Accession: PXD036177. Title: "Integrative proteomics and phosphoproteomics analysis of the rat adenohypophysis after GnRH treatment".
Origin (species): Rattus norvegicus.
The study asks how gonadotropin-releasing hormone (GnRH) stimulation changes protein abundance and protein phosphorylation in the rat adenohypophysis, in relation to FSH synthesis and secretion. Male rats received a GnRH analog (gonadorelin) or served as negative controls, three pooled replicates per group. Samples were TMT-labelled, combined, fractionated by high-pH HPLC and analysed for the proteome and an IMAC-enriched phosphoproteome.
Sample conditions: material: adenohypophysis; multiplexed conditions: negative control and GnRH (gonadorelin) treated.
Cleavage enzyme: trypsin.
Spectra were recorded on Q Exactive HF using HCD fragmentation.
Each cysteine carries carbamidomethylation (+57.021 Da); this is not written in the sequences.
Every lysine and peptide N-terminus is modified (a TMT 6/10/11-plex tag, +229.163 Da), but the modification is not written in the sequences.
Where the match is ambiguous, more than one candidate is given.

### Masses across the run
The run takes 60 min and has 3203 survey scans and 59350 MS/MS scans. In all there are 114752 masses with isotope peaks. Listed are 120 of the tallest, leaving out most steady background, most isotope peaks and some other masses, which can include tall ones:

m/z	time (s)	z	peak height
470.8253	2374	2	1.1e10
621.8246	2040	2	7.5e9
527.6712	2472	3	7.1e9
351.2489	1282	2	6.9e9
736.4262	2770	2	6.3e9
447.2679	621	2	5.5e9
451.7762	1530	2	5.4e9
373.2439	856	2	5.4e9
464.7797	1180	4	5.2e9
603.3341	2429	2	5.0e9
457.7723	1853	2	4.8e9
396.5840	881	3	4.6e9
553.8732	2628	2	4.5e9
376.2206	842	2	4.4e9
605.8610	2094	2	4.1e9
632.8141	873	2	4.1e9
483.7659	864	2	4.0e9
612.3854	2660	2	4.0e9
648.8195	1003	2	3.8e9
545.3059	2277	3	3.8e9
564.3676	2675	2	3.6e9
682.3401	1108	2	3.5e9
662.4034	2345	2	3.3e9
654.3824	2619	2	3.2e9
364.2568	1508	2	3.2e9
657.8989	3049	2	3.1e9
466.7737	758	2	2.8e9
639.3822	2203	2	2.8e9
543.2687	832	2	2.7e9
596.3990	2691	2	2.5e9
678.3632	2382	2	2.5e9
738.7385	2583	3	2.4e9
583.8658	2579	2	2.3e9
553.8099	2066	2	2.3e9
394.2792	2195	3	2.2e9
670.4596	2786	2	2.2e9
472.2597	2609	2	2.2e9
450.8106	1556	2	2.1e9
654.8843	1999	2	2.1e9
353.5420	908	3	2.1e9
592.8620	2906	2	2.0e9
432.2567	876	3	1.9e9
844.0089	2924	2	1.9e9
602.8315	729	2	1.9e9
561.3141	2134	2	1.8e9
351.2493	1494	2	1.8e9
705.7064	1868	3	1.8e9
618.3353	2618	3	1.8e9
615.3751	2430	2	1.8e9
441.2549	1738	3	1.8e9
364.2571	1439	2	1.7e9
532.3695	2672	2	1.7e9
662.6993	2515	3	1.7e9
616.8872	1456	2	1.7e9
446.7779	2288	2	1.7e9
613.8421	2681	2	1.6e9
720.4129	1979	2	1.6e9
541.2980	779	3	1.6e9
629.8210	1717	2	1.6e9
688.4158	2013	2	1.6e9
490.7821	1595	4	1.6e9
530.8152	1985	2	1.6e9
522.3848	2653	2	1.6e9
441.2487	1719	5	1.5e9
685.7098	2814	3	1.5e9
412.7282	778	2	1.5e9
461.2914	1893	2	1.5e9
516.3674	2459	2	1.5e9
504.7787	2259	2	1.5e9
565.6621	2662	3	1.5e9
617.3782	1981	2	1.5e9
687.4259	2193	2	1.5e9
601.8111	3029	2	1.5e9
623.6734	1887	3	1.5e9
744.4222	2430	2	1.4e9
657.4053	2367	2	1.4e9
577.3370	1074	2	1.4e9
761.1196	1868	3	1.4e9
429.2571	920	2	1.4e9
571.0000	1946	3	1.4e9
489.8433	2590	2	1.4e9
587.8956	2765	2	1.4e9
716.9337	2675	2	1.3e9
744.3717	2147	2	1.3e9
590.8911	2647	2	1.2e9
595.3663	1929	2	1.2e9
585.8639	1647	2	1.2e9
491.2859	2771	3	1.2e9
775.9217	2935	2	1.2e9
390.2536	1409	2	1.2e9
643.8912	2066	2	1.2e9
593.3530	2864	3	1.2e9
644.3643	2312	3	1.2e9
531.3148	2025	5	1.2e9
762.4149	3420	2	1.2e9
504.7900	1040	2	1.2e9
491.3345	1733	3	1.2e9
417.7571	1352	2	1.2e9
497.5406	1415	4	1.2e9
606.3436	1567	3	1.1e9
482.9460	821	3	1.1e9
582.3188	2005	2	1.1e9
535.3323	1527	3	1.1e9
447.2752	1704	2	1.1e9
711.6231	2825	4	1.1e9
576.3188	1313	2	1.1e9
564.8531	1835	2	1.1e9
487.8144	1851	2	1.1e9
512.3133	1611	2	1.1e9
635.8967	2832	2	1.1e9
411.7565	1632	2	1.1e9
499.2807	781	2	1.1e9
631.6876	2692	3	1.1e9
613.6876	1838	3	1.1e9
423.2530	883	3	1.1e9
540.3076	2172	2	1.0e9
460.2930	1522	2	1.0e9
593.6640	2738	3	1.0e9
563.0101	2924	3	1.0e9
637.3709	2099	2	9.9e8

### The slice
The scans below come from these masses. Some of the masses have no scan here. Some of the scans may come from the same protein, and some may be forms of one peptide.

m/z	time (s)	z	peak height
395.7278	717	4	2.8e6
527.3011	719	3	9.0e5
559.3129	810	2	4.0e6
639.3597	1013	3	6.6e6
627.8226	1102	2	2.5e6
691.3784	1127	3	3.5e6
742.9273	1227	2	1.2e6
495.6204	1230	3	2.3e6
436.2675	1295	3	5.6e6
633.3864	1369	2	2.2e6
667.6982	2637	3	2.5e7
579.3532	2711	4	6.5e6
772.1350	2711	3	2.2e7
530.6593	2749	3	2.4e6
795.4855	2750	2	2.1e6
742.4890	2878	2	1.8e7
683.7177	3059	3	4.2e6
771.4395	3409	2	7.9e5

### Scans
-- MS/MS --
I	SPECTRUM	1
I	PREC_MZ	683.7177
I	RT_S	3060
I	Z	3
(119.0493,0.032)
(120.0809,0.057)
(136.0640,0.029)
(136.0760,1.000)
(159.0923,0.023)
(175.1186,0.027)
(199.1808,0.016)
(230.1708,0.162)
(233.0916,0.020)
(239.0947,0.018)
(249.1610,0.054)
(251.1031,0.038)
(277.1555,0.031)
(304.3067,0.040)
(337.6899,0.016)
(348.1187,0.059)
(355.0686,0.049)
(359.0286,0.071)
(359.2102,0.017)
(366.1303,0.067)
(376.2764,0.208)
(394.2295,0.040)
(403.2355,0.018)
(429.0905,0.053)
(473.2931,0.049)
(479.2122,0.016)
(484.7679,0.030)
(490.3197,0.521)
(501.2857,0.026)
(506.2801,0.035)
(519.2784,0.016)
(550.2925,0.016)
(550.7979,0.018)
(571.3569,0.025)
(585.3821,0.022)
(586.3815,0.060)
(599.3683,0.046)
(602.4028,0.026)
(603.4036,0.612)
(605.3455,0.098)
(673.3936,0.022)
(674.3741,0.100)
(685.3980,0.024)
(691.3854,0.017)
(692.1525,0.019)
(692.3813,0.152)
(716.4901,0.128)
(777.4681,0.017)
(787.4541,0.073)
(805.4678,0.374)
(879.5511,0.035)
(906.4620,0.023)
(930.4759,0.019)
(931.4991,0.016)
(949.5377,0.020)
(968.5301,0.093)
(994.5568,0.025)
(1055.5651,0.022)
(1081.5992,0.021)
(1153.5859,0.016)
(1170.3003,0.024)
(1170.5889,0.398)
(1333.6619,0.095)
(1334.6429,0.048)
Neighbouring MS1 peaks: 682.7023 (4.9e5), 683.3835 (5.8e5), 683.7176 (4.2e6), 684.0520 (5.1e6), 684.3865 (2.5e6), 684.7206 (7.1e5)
Peak annotations: 376.2764 [y1 +K], 490.3197 [y2 +N], 603.4036 [y3 +L], 716.4901 [y4 +I], 879.5511 [y5 +Y], 1081.5992 [y7 +SD], 359.2102 [b1 +E], 506.2801 [b2 +F], 605.3455 [b3 +V], 692.3813 [b4 +S], 805.4678 [b5 +L], 968.5301 [b6 +Y], 1055.5651 [b7 +S], 1170.5889 [b8 +D], 1333.6619 [b9 +Y], 473.2931 [y2-NH3], 586.3815 [y3-NH3], 674.3741 [b4-H2O], 787.4541 [b5-H2O], 777.4681 [a5], 233.0916 [internal YS-H2O], 249.1610 [internal LY-CO], 251.1031 [internal YS], 277.1555 [internal LY], 348.1187 [internal YSD-H2O], 366.1303 [internal YSD], 479.2122 [internal LYSD], 120.0809 [imm. F], 136.0760 [imm. Y], 230.1708 [whole tag]
Peptide: EFVSLYSDYILNK
Reliability: 99%
From: Ubiquitin-protein ligase E3A (Ube3a, A0ABK0L068)

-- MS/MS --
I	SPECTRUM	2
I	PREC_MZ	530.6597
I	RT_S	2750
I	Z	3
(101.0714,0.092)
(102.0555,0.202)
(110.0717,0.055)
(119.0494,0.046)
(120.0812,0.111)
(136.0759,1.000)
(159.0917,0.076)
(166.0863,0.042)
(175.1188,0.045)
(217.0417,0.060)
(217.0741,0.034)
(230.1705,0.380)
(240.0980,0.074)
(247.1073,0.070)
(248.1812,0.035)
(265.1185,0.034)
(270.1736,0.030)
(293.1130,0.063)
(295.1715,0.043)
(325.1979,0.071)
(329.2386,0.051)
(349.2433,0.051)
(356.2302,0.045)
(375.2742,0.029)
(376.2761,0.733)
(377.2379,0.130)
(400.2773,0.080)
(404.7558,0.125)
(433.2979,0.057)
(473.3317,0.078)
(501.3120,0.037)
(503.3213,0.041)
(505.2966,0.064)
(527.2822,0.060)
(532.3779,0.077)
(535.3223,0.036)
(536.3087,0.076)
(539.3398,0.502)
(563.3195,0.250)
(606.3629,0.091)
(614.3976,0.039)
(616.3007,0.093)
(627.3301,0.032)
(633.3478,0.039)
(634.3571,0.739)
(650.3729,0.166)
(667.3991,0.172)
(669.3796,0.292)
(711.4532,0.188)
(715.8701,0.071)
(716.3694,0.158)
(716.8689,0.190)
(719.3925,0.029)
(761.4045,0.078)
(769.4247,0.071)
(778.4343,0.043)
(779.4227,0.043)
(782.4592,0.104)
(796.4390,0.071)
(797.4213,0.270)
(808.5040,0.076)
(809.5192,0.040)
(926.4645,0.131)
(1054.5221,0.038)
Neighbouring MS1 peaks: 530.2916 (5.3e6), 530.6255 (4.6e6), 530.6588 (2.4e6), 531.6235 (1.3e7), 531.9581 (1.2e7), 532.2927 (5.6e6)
Peak annotations: 175.1188 [y1 +R], 501.3120 [y4 +VVQ], 614.3976 [y5 +L], 711.4532 [y6 +P], 356.2302 [y6²⁺], 808.5040 [y7 +P], 404.7558 [y7²⁺], 329.2386 [b1 +V], 400.2773 [b2 +A], 669.3796 [b5 +PGD], 782.4592 [b6 +L], 101.0714 [imm. Q], 230.1705 [whole tag]
Peptide: VAPGDLPPLVVQR
Reliability: 90%
From: Biogenesis of lysosome-related organelles complex 1 subunit 3 (Bloc1s3, D4A3V6)
Likely also present: FWAYEQYK, 3+, precursor 531.62. Ions: 376.2761 [y1], 539.3398 [y2], 563.3195 [b2], 634.3571 [b3], 667.3991 [y3], 796.4390 [y4], 797.4213 [b4], 926.4645 [b5], 1054.5221 [b6]

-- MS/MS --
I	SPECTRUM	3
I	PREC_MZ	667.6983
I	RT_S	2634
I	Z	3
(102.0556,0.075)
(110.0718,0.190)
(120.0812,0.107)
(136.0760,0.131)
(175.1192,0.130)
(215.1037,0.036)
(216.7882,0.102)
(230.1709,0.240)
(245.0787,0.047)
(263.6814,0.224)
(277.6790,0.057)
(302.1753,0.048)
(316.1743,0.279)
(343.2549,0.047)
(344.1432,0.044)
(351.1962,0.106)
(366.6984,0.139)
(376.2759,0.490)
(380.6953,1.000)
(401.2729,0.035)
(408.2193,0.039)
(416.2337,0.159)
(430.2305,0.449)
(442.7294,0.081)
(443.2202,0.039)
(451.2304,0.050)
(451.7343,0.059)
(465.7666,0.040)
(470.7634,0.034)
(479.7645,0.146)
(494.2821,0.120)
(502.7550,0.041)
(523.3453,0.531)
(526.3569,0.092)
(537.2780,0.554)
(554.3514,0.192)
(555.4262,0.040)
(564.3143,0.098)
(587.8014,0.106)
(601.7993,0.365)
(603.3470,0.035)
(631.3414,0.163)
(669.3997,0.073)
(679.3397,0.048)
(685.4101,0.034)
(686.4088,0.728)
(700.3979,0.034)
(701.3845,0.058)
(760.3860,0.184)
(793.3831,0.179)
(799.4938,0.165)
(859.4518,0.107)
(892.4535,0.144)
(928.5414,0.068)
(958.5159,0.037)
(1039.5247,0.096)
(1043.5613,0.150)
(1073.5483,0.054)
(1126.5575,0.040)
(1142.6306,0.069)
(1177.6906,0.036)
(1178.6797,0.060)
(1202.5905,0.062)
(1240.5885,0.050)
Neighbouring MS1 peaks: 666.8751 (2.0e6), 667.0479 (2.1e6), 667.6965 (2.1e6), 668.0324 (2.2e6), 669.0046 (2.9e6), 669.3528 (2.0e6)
Peak annotations: 376.2759 [y1 +K], 523.3453 [y2 +F], 686.4088 [y3 +Y], 799.4938 [y4 +I], 928.5414 [y5 +E], 1043.5613 [y6 +D], 1142.6306 [y7 +V], 494.2821 [b2 +TY], 631.3414 [b3 +H], 316.1743 [b3²⁺], 760.3860 [b4 +E], 380.6953 [b4²⁺], 859.4518 [b5 +V], 430.2305 [b5²⁺], 958.5159 [b6 +V], 479.7645 [b6²⁺], 1073.5483 [b7 +D], 537.2780 [b7²⁺], 1202.5905 [b8 +E], 601.7993 [b8²⁺], 470.7634 [b6-H2O²⁺], 603.3470 [a3], 215.1037 [internal VD], 245.0787 [internal DE], 344.1432 [internal VDE], 102.0556 [imm. E], 110.0718 [imm. H], 120.0812 [imm. F], 136.0760 [imm. Y], 230.1709 [whole tag]
Peptide: TYHEVVDEIYFK
Reliability: 99%
From: Pre-mRNA-splicing factor 38B (Prpf38b, Q6AXY7)

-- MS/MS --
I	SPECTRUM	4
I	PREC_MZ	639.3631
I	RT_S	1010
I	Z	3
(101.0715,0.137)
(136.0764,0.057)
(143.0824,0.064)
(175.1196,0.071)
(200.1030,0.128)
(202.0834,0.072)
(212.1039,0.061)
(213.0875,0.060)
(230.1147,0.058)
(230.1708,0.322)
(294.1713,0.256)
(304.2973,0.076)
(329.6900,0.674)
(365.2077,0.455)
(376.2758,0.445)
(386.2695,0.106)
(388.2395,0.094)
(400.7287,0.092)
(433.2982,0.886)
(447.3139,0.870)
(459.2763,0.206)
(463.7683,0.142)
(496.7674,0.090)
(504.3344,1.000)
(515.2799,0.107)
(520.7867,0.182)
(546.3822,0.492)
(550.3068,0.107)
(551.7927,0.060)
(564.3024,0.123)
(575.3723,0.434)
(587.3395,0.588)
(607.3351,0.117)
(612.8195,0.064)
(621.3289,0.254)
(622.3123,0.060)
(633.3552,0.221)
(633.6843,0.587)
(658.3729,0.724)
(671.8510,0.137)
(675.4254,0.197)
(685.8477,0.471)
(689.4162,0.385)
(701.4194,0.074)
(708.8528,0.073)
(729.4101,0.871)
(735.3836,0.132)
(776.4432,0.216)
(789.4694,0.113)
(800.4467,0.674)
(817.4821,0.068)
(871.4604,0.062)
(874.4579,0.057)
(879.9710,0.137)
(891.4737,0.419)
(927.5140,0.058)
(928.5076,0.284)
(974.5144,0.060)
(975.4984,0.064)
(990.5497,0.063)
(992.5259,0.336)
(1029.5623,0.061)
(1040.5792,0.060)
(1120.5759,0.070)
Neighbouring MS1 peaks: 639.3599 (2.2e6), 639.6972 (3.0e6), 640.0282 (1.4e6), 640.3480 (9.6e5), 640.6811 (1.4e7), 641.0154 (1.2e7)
Peak annotations: 376.2758 [y1 +K], 447.3139 [y2 +A], 546.3822 [y3 +V], 675.4254 [y4 +E], 789.4694 [y5 +N], 990.5497 [y7 +NS], 386.2695 [b1 +R], 463.7683 [b7²⁺], 1040.5792 [b8 +N], 520.7867 [b8²⁺], 564.3024 [b9²⁺ +S], 621.3289 [b10²⁺ +N], 685.8477 [b11²⁺ +E], 735.3836 [b12²⁺ +V], 612.8195 [b10-NH3²⁺], 633.3552 [p-H2O³⁺], 633.6843 [p-NH3³⁺], 230.1708 [whole tag]
Peptide: RPGVTGENSNEVAK
Reliability: 99%
From: Pogo transposable element derived with ZNF domain (Pogz, A0ABK0LDR4)

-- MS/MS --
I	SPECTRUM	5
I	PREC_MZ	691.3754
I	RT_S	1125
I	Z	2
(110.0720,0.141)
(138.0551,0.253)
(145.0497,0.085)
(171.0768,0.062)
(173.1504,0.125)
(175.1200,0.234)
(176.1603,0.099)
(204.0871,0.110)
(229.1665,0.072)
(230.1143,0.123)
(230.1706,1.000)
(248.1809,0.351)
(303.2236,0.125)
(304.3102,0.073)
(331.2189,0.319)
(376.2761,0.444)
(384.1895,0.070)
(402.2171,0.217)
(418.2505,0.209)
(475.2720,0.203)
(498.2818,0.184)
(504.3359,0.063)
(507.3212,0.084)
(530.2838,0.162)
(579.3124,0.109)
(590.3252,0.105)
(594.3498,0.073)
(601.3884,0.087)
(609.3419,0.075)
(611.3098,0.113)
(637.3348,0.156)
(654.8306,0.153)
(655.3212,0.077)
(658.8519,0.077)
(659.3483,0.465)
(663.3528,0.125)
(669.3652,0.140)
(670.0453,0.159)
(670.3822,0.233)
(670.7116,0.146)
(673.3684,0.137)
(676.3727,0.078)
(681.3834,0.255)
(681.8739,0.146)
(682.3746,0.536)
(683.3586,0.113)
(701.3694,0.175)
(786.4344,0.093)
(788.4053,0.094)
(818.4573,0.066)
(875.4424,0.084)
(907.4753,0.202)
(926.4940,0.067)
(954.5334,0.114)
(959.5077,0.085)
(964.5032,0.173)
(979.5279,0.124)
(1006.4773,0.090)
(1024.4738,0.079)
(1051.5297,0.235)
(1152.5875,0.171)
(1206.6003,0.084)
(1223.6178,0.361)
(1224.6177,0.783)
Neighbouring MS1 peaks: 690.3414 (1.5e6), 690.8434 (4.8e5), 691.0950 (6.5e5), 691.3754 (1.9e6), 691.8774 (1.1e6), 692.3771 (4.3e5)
Peak annotations: 376.2761 [y1 +K], 507.3212 [y2 +M], 594.3498 [y3 +S], 681.3834 [y4 +S], 907.4753 [y6 +PE], 964.5032 [y7 +G], 1051.5297 [y8 +S], 331.2189 [b1 +T], 418.2505 [b2 +S], 475.2720 [b3 +G], 701.3694 [b5 +PE], 788.4053 [b6 +S], 875.4424 [b7 +S], 1006.4773 [b8 +M], 683.3586 [b5-H2O], 303.2236 [a1], 682.3746 [p-H2O²⁺], 230.1706 [whole tag]
Peptide: TSGPESSMK
Reliability: 99%
From: Pogo transposable element derived with ZNF domain (Pogz, A0ABK0LDR4)

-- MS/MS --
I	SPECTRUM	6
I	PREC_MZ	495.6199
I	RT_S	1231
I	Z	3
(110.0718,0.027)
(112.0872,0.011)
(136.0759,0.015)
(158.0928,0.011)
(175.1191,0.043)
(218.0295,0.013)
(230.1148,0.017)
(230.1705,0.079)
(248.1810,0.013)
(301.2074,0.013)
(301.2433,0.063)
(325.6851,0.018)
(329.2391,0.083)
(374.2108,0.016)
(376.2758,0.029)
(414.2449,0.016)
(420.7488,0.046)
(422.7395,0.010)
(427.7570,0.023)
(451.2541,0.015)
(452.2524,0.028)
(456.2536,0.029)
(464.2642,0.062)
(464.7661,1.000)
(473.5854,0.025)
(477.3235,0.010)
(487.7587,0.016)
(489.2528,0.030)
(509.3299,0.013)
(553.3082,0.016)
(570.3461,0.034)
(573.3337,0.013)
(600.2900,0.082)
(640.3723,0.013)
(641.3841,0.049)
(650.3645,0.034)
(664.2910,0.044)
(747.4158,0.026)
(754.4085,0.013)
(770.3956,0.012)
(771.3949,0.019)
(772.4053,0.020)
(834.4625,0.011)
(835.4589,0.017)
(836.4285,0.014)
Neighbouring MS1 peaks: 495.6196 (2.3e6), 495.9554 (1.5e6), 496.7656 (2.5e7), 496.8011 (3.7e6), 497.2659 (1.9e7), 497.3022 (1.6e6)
Peak annotations: 175.1191 [y1 +R], 456.2536 [y4 +PPS], 553.3082 [y5 +P], 650.3645 [y6 +P], 325.6851 [y6²⁺], 747.4158 [y7 +P], 374.2108 [y7²⁺], 422.7395 [y8²⁺ +P], 301.2074 [b1 +A], 570.3461 [b4 +PTA], 641.3841 [b5 +A], 158.0928 [y1-NH3], 112.0872 [imm. R-NH3], 230.1705 [whole tag]
Peptide: APTAAPPPPPPSR
Reliability: 90%
From: Actin nucleation-promoting factor WASL (Wasl, O08816)

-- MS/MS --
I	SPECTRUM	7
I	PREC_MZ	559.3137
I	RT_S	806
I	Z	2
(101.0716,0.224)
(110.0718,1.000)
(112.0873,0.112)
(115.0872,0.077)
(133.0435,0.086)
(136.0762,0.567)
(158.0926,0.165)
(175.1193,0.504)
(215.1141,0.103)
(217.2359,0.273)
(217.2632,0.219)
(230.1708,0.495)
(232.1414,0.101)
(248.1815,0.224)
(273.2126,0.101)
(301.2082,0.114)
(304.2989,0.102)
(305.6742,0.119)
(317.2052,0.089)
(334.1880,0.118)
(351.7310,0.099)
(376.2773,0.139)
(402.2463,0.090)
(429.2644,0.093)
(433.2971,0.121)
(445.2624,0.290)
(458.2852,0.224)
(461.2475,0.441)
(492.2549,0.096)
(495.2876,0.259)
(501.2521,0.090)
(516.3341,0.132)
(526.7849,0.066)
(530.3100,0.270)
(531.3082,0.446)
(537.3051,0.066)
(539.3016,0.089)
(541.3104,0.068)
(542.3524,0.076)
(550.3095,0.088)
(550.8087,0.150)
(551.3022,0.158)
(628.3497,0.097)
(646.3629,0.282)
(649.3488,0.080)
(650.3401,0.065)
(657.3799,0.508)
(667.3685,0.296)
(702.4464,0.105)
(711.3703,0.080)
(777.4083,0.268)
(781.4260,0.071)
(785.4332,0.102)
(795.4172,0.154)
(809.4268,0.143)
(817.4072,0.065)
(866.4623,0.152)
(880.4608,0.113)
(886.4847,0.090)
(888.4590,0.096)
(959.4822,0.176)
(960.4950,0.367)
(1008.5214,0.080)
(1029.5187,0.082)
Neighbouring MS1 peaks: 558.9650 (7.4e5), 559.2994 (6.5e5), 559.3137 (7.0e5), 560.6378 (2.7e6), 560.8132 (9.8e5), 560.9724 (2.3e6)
Peak annotations: 175.1193 [y1 +R], 232.1414 [y2 +G], 461.2475 [y4 +QT], 817.4072 [y7 +QLD], 301.2082 [b1 +A], 429.2644 [b2 +Q], 542.3524 [b3 +L], 657.3799 [b4 +D], 785.4332 [b5 +Q], 886.4847 [b6 +T], 158.0926 [y1-NH3], 215.1141 [y2-NH3], 273.2126 [a1], 550.3095 [p-H2O²⁺], 550.8087 [p-NH3²⁺], 101.0716 [imm. Q], 112.0873 [imm. R-NH3], 230.1708 [whole tag]
Peptide: AQLDQTGR
Reliability: 99%
From: Transducin beta-like protein 3 (Tbl3, Q5U2W5)

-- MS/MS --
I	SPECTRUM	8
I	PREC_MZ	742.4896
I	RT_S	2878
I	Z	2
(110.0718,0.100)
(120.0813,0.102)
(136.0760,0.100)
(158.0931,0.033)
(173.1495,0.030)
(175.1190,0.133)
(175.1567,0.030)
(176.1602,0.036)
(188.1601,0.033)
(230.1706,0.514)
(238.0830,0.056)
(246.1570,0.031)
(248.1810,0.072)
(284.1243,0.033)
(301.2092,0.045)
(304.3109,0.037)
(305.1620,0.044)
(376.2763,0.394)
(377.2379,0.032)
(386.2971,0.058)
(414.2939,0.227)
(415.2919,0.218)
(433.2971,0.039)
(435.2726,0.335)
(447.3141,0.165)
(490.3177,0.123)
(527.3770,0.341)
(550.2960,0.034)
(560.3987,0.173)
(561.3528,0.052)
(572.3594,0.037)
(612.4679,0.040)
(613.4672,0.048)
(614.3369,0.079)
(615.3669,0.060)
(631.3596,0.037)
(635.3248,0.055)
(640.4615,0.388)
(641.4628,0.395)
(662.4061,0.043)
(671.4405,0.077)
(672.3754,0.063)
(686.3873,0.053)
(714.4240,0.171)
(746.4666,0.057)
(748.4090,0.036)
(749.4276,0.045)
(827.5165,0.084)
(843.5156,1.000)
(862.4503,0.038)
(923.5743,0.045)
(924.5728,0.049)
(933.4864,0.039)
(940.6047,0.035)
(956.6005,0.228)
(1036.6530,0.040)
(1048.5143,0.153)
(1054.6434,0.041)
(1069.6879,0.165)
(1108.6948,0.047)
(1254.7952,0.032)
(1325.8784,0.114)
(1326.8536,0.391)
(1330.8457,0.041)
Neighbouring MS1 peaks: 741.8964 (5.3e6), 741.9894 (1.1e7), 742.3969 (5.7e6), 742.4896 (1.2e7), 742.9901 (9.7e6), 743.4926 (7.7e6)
Peak annotations: 376.2763 [y1 +K], 447.3141 [y2 +A], 560.3987 [y3 +I], 572.3594 [b3 +IQT], 671.4405 [b4 +V], 827.5165 [b5 +R], 924.5728 [b6 +P], 1108.6948 [b8 +IA], 230.1706 [whole tag]
Peptide: IQTVRPIAK
Reliability: 60%
Other candidates: something else - 40%
From: Ubiquitin-conjugating enzyme E2B, RAD6 homolog (S. cerevisiae), isoform CRA_d (Ube2b, A6HE83), if the peptide is right
Likely also present: FEELNADLFR, 2+, precursor 741.90. Ions: 175.1190 [y1], 435.2726 [y3], 550.2960 [y4], 635.3248 [b3], 748.4090 [b4], 862.4503 [b5], 933.4864 [b6], 1048.5143 [b7]

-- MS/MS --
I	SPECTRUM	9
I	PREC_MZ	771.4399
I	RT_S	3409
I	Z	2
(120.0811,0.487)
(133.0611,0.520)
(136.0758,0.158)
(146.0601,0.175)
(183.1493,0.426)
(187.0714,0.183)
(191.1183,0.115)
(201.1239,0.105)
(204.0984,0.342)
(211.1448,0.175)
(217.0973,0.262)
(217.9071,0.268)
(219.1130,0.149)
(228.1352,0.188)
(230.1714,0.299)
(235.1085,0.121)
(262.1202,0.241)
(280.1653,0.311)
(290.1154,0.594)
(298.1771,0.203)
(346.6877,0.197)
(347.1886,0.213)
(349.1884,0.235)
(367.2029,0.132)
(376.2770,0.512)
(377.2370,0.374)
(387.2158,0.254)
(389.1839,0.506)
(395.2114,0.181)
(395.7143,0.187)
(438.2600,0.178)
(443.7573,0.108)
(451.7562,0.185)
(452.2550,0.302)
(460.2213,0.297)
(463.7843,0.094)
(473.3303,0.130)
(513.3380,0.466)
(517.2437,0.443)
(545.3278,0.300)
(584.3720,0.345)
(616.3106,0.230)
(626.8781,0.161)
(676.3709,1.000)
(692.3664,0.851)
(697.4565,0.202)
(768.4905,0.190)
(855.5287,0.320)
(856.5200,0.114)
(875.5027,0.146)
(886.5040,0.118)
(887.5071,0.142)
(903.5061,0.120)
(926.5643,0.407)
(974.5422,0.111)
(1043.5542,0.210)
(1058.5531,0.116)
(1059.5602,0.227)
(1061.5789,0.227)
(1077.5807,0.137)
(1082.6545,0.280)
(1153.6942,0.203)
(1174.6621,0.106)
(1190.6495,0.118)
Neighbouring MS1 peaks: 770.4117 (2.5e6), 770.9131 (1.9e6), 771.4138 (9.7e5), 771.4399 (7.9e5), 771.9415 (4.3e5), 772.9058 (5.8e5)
Peak annotations: none made
Peptide: unassigned

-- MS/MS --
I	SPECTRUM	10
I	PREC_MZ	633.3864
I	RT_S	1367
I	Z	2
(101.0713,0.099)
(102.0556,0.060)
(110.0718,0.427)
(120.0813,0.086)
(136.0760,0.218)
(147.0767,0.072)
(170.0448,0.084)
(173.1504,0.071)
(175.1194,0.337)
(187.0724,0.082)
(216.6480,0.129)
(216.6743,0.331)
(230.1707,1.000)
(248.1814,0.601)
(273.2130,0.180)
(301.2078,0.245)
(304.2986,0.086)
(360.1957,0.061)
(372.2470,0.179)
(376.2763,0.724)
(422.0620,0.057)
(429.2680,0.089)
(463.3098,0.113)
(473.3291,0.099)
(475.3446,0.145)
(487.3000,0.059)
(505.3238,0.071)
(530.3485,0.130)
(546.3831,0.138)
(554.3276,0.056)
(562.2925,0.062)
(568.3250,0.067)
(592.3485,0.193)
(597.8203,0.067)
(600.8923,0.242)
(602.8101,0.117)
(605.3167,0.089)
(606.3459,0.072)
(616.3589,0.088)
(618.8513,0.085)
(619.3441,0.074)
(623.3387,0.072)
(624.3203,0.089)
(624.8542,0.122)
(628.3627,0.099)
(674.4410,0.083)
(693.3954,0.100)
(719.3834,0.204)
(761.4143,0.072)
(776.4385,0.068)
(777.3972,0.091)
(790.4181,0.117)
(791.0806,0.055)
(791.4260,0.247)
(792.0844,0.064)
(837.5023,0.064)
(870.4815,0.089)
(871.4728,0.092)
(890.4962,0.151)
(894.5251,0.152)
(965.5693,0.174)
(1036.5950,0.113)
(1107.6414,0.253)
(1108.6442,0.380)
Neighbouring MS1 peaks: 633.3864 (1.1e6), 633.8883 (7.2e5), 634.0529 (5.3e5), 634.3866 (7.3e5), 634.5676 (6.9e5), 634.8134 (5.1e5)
Peak annotations: 376.2763 [y1 +K], 475.3446 [y2 +V], 546.3831 [y3 +A], 674.4410 [y4 +Q], 837.5023 [y5 +Y], 894.5251 [y6 +G], 965.5693 [y7 +A], 301.2078 [b1 +A], 372.2470 [b2 +A], 429.2680 [b3 +G], 791.4260 [b6 +YQA], 890.4962 [b7 +V], 273.2130 [a1], 101.0713 [imm. Q], 136.0760 [imm. Y], 230.1707 [whole tag]
Peptide: AAGYQAVK
Reliability: 99%
From: SUMO specific peptidase 1 (Senp1, A0A0G2K1R8)

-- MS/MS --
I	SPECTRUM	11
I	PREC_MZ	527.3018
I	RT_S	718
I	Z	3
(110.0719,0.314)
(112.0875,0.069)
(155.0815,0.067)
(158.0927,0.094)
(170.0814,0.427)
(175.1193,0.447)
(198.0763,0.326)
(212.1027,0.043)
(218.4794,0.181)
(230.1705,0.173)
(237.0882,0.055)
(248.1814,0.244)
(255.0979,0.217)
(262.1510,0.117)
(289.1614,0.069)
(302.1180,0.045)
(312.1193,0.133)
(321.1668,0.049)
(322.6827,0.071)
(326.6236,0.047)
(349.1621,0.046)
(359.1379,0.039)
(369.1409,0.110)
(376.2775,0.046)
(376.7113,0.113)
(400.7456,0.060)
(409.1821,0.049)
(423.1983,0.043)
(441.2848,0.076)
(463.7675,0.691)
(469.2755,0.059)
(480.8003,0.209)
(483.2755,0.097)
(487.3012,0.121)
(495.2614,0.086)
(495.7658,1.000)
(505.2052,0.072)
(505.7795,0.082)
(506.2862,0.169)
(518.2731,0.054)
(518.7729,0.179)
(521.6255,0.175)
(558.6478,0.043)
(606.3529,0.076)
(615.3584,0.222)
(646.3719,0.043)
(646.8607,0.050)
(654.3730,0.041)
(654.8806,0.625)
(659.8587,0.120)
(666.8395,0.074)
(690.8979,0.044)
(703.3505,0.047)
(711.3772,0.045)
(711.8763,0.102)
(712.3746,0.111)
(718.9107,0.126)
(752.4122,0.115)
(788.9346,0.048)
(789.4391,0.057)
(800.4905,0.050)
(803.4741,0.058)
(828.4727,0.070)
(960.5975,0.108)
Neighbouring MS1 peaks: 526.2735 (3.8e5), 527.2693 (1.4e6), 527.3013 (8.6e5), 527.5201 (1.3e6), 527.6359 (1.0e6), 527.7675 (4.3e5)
Peak annotations: 175.1193 [y1 +R], 487.3012 [y4 +AQL], 615.3584 [y5 +Q], 752.4122 [y6 +H], 376.7113 [y6²⁺], 322.6827 [b3²⁺ +REE], 828.4727 [b5 +AI], 483.2755 [b6²⁺ +H], 646.8607 [b9²⁺ +QAQ], 158.0927 [y1-NH3], 521.6255 [p-NH3³⁺], 110.0719 [imm. H], 112.0875 [imm. R-NH3], 230.1705 [whole tag]
Peptide: REEAIHQAQLR
Reliability: 99%
From: Outer dense fiber protein 2 (Odf2, Q6AYX5)

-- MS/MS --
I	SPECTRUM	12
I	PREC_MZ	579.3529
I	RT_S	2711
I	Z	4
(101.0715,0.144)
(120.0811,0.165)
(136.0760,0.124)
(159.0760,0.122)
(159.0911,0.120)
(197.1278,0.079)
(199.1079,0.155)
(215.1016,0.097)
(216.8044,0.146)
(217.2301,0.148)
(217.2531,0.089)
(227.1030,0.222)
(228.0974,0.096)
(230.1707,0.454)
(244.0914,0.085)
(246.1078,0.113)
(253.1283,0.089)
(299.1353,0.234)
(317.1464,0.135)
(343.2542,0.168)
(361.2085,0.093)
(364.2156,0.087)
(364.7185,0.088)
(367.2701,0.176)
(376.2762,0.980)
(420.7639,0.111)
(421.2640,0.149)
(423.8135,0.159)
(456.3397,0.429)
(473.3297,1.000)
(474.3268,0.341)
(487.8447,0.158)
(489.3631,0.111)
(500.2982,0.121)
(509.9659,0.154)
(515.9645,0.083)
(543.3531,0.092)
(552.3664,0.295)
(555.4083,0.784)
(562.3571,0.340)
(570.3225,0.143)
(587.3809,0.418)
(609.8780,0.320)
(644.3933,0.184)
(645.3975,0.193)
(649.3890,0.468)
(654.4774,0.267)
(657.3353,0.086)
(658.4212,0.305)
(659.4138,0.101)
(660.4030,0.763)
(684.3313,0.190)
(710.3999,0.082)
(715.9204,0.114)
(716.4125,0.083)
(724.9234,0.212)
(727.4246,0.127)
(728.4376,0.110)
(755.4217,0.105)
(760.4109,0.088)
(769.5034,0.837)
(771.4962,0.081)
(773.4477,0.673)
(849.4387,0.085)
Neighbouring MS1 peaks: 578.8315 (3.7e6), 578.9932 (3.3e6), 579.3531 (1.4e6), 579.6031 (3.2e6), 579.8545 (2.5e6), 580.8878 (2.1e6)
Peak annotations: 376.2762 [y1 +K], 367.2701 [y2²⁺ +K], 423.8135 [y3²⁺ +L], 487.8447 [y4²⁺ +Q], 552.3664 [y5²⁺ +E], 609.8780 [y6²⁺ +D], 660.4030 [y7²⁺ +T], 724.9234 [y8²⁺ +E], 773.4477 [y9²⁺ +P], 515.9645 [y9³⁺], 343.2542 [b1 +L], 456.3397 [b2 +L], 555.4083 [b3 +V], 654.4774 [b4 +V], 769.5034 [b5 +D], 715.9204 [y8-H2O²⁺], 716.4125 [y8-NH3²⁺], 199.1079 [internal PE-CO], 215.1016 [internal VD], 227.1030 [internal PE], 101.0715 [imm. Q], 230.1707 [whole tag]
Peptide: LLVVDPETDEQLKK
Reliability: 99%
From: Na(+)/H(+) exchange regulatory cofactor NHE-RF1 (Nherf1, Q9JJ19)

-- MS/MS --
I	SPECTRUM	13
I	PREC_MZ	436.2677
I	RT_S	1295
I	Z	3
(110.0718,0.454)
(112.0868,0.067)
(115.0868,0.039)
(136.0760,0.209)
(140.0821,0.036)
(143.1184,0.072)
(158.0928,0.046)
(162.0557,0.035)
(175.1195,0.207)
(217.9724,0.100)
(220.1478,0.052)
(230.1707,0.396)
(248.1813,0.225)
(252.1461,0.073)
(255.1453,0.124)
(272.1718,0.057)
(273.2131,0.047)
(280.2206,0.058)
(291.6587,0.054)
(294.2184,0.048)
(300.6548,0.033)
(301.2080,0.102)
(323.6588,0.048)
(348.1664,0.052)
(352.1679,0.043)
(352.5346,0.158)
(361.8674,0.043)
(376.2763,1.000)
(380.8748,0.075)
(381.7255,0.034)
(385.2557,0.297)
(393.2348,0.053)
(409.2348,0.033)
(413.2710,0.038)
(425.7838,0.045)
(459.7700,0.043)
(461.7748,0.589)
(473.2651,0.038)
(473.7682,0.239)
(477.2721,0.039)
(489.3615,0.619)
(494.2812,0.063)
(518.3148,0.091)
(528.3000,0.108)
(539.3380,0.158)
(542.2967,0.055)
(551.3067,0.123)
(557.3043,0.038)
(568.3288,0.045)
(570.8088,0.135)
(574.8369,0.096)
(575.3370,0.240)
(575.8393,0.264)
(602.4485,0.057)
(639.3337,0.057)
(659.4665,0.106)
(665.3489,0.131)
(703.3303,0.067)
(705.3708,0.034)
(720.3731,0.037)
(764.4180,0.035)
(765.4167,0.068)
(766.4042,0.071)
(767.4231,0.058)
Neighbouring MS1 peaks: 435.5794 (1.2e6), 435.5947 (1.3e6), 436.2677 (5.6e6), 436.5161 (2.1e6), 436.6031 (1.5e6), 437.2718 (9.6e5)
Peak annotations: 175.1195 [y1 +R], 272.1718 [y2 +P], 385.2557 [y3 +I], 557.3043 [y5 +GD], 720.3731 [y6 +Y], 294.2184 [b1²⁺ +K], 461.7748 [b4²⁺ +YGD], 518.3148 [b5²⁺ +I], 158.0928 [y1-NH3], 255.1453 [y2-NH3], 112.0868 [imm. R-NH3], 136.0760 [imm. Y], 230.1707 [whole tag]
Peptide: KYGDIPR
Reliability: 95%
From: U6 snRNA-associated Sm-like protein LSm1 (Lsm1, A0ABK0LWE5)

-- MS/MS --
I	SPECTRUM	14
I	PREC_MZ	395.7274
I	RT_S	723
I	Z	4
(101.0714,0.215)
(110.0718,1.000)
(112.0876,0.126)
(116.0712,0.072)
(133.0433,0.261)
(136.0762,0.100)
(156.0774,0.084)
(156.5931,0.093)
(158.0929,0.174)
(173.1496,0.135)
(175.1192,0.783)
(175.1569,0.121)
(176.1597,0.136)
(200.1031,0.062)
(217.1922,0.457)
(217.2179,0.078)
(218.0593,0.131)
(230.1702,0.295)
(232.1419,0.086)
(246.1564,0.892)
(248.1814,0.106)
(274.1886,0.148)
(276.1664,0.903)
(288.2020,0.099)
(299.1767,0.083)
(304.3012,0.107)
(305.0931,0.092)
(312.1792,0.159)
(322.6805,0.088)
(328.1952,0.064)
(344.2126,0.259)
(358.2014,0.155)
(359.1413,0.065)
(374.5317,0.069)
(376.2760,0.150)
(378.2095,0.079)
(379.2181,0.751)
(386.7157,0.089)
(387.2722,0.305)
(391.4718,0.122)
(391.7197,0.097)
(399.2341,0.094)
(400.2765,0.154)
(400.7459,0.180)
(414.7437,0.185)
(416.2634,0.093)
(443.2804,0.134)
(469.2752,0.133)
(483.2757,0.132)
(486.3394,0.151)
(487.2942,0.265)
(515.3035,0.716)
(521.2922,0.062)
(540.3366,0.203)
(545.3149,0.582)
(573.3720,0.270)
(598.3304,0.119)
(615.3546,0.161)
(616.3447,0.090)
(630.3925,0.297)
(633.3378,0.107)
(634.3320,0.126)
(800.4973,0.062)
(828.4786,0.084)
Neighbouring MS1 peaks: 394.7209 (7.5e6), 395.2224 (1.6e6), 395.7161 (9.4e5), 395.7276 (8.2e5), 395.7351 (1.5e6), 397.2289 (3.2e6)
The same neutral mass as scan 11, at another charge and at about the same time. The peaks in common include scan 11's b3²⁺, b5, b6²⁺, y1, y4 and y5.
Peak annotations: 175.1192 [y1 +R], 288.2020 [y2 +L], 416.2634 [y3 +Q], 487.2942 [y4 +A], 615.3546 [y5 +Q], 322.6805 [b3²⁺ +REE], 358.2014 [b4²⁺ +A], 828.4786 [b5 +I], 414.7437 [b5²⁺], 483.2757 [b6²⁺ +H], 158.0929 [y1-NH3], 399.2341 [y3-NH3], 598.3304 [y5-NH3], 391.4718 [p-NH3⁴⁺], 101.0714 [imm. Q], 110.0718 [imm. H], 112.0876 [imm. R-NH3], 230.1702 [whole tag], 391.7197 [p-NH3⁴⁺ M+1]
Peptide: REEAIHQAQLR
Reliability: 99%
From: Outer dense fiber protein 2 (Odf2, Q6AYX5)

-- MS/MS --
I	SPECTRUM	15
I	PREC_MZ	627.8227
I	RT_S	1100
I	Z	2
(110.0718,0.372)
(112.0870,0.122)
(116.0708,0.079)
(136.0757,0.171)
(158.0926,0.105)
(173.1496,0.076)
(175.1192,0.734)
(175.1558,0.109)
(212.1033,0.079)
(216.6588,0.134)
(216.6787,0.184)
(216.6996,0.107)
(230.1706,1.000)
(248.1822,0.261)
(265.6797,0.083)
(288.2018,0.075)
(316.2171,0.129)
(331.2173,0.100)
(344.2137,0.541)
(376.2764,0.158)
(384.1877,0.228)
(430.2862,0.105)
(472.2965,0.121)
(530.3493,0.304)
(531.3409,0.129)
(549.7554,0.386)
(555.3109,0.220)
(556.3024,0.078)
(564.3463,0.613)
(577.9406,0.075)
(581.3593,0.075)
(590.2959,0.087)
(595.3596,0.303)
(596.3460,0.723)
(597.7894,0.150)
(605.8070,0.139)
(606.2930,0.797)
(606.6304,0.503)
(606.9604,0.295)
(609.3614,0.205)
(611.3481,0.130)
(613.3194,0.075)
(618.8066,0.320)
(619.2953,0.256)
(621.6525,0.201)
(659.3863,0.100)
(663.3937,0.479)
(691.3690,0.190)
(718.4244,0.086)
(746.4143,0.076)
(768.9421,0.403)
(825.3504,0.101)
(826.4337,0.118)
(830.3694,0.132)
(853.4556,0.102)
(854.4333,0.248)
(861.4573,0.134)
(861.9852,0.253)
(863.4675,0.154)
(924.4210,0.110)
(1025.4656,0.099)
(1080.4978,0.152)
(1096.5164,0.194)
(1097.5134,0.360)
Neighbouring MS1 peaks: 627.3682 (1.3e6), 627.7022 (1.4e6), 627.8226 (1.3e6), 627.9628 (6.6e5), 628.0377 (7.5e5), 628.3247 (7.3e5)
Peak annotations: 175.1192 [y1 +R], 825.3504 [y6], 924.4210 [y7 +V], 331.2173 [b1 +T], 430.2862 [b2 +V], 531.3409 [b3 +T], 691.3690 [b4 +C], 854.4333 [b5 +Y], 158.0926 [y1-NH3], 384.1877 [y3-NH3], 826.4337 [a5], 618.8066 [p-H2O²⁺], 112.0870 [imm. R-NH3], 136.0757 [imm. Y], 230.1706 [whole tag]
Peptide: TVTCYPER
Reliability: 99%
From: Sestrin 3 (Sesn3, A0ABK0LZQ4)

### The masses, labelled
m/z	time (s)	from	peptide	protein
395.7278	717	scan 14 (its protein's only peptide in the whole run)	REEAIHQAQLR	Odf2 (rests on one peptide)
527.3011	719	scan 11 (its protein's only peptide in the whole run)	REEAIHQAQLR	Odf2 (rests on one peptide)
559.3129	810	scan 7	AQLDQTGR	Tbl3
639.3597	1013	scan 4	RPGVTGENSNEVAK	Pogz
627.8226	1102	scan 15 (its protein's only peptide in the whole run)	TVTCYPER	Sesn3 (rests on one peptide)
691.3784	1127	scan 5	TSGPESSMK	Pogz
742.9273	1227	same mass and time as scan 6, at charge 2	APTAAPPPPPPSR	Wasl
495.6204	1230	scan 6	APTAAPPPPPPSR	Wasl
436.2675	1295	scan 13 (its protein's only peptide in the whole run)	KYGDIPR	Lsm1 (rests on one peptide)
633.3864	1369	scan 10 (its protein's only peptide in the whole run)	AAGYQAVK	Senp1 (rests on one peptide)
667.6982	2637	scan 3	TYHEVVDEIYFK	Prpf38b
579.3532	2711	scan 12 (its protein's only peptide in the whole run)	LLVVDPETDEQLKK	Nherf1 (rests on one peptide)
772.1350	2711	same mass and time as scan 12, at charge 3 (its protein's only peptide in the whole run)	LLVVDPETDEQLKK	Nherf1 (rests on one peptide)
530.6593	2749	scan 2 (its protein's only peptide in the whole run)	VAPGDLPPLVVQR	Bloc1s3 (rests on one peptide)
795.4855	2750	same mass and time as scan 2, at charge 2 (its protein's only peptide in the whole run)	VAPGDLPPLVVQR	Bloc1s3 (rests on one peptide)
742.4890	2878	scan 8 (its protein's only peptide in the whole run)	IQTVRPIAK (uncertain)	Ube2b, if the peptide is right (rests on one peptide)
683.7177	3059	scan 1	EFVSLYSDYILNK	Ube3a
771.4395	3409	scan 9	unassigned	-

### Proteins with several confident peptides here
- Scans 4 and 5: 2 peptides of Pogo transposable element derived with ZNF domain (Pogz, A0ABK0LDR4). These scans cover residues 392-405 and 434-442 of its 1496 residues.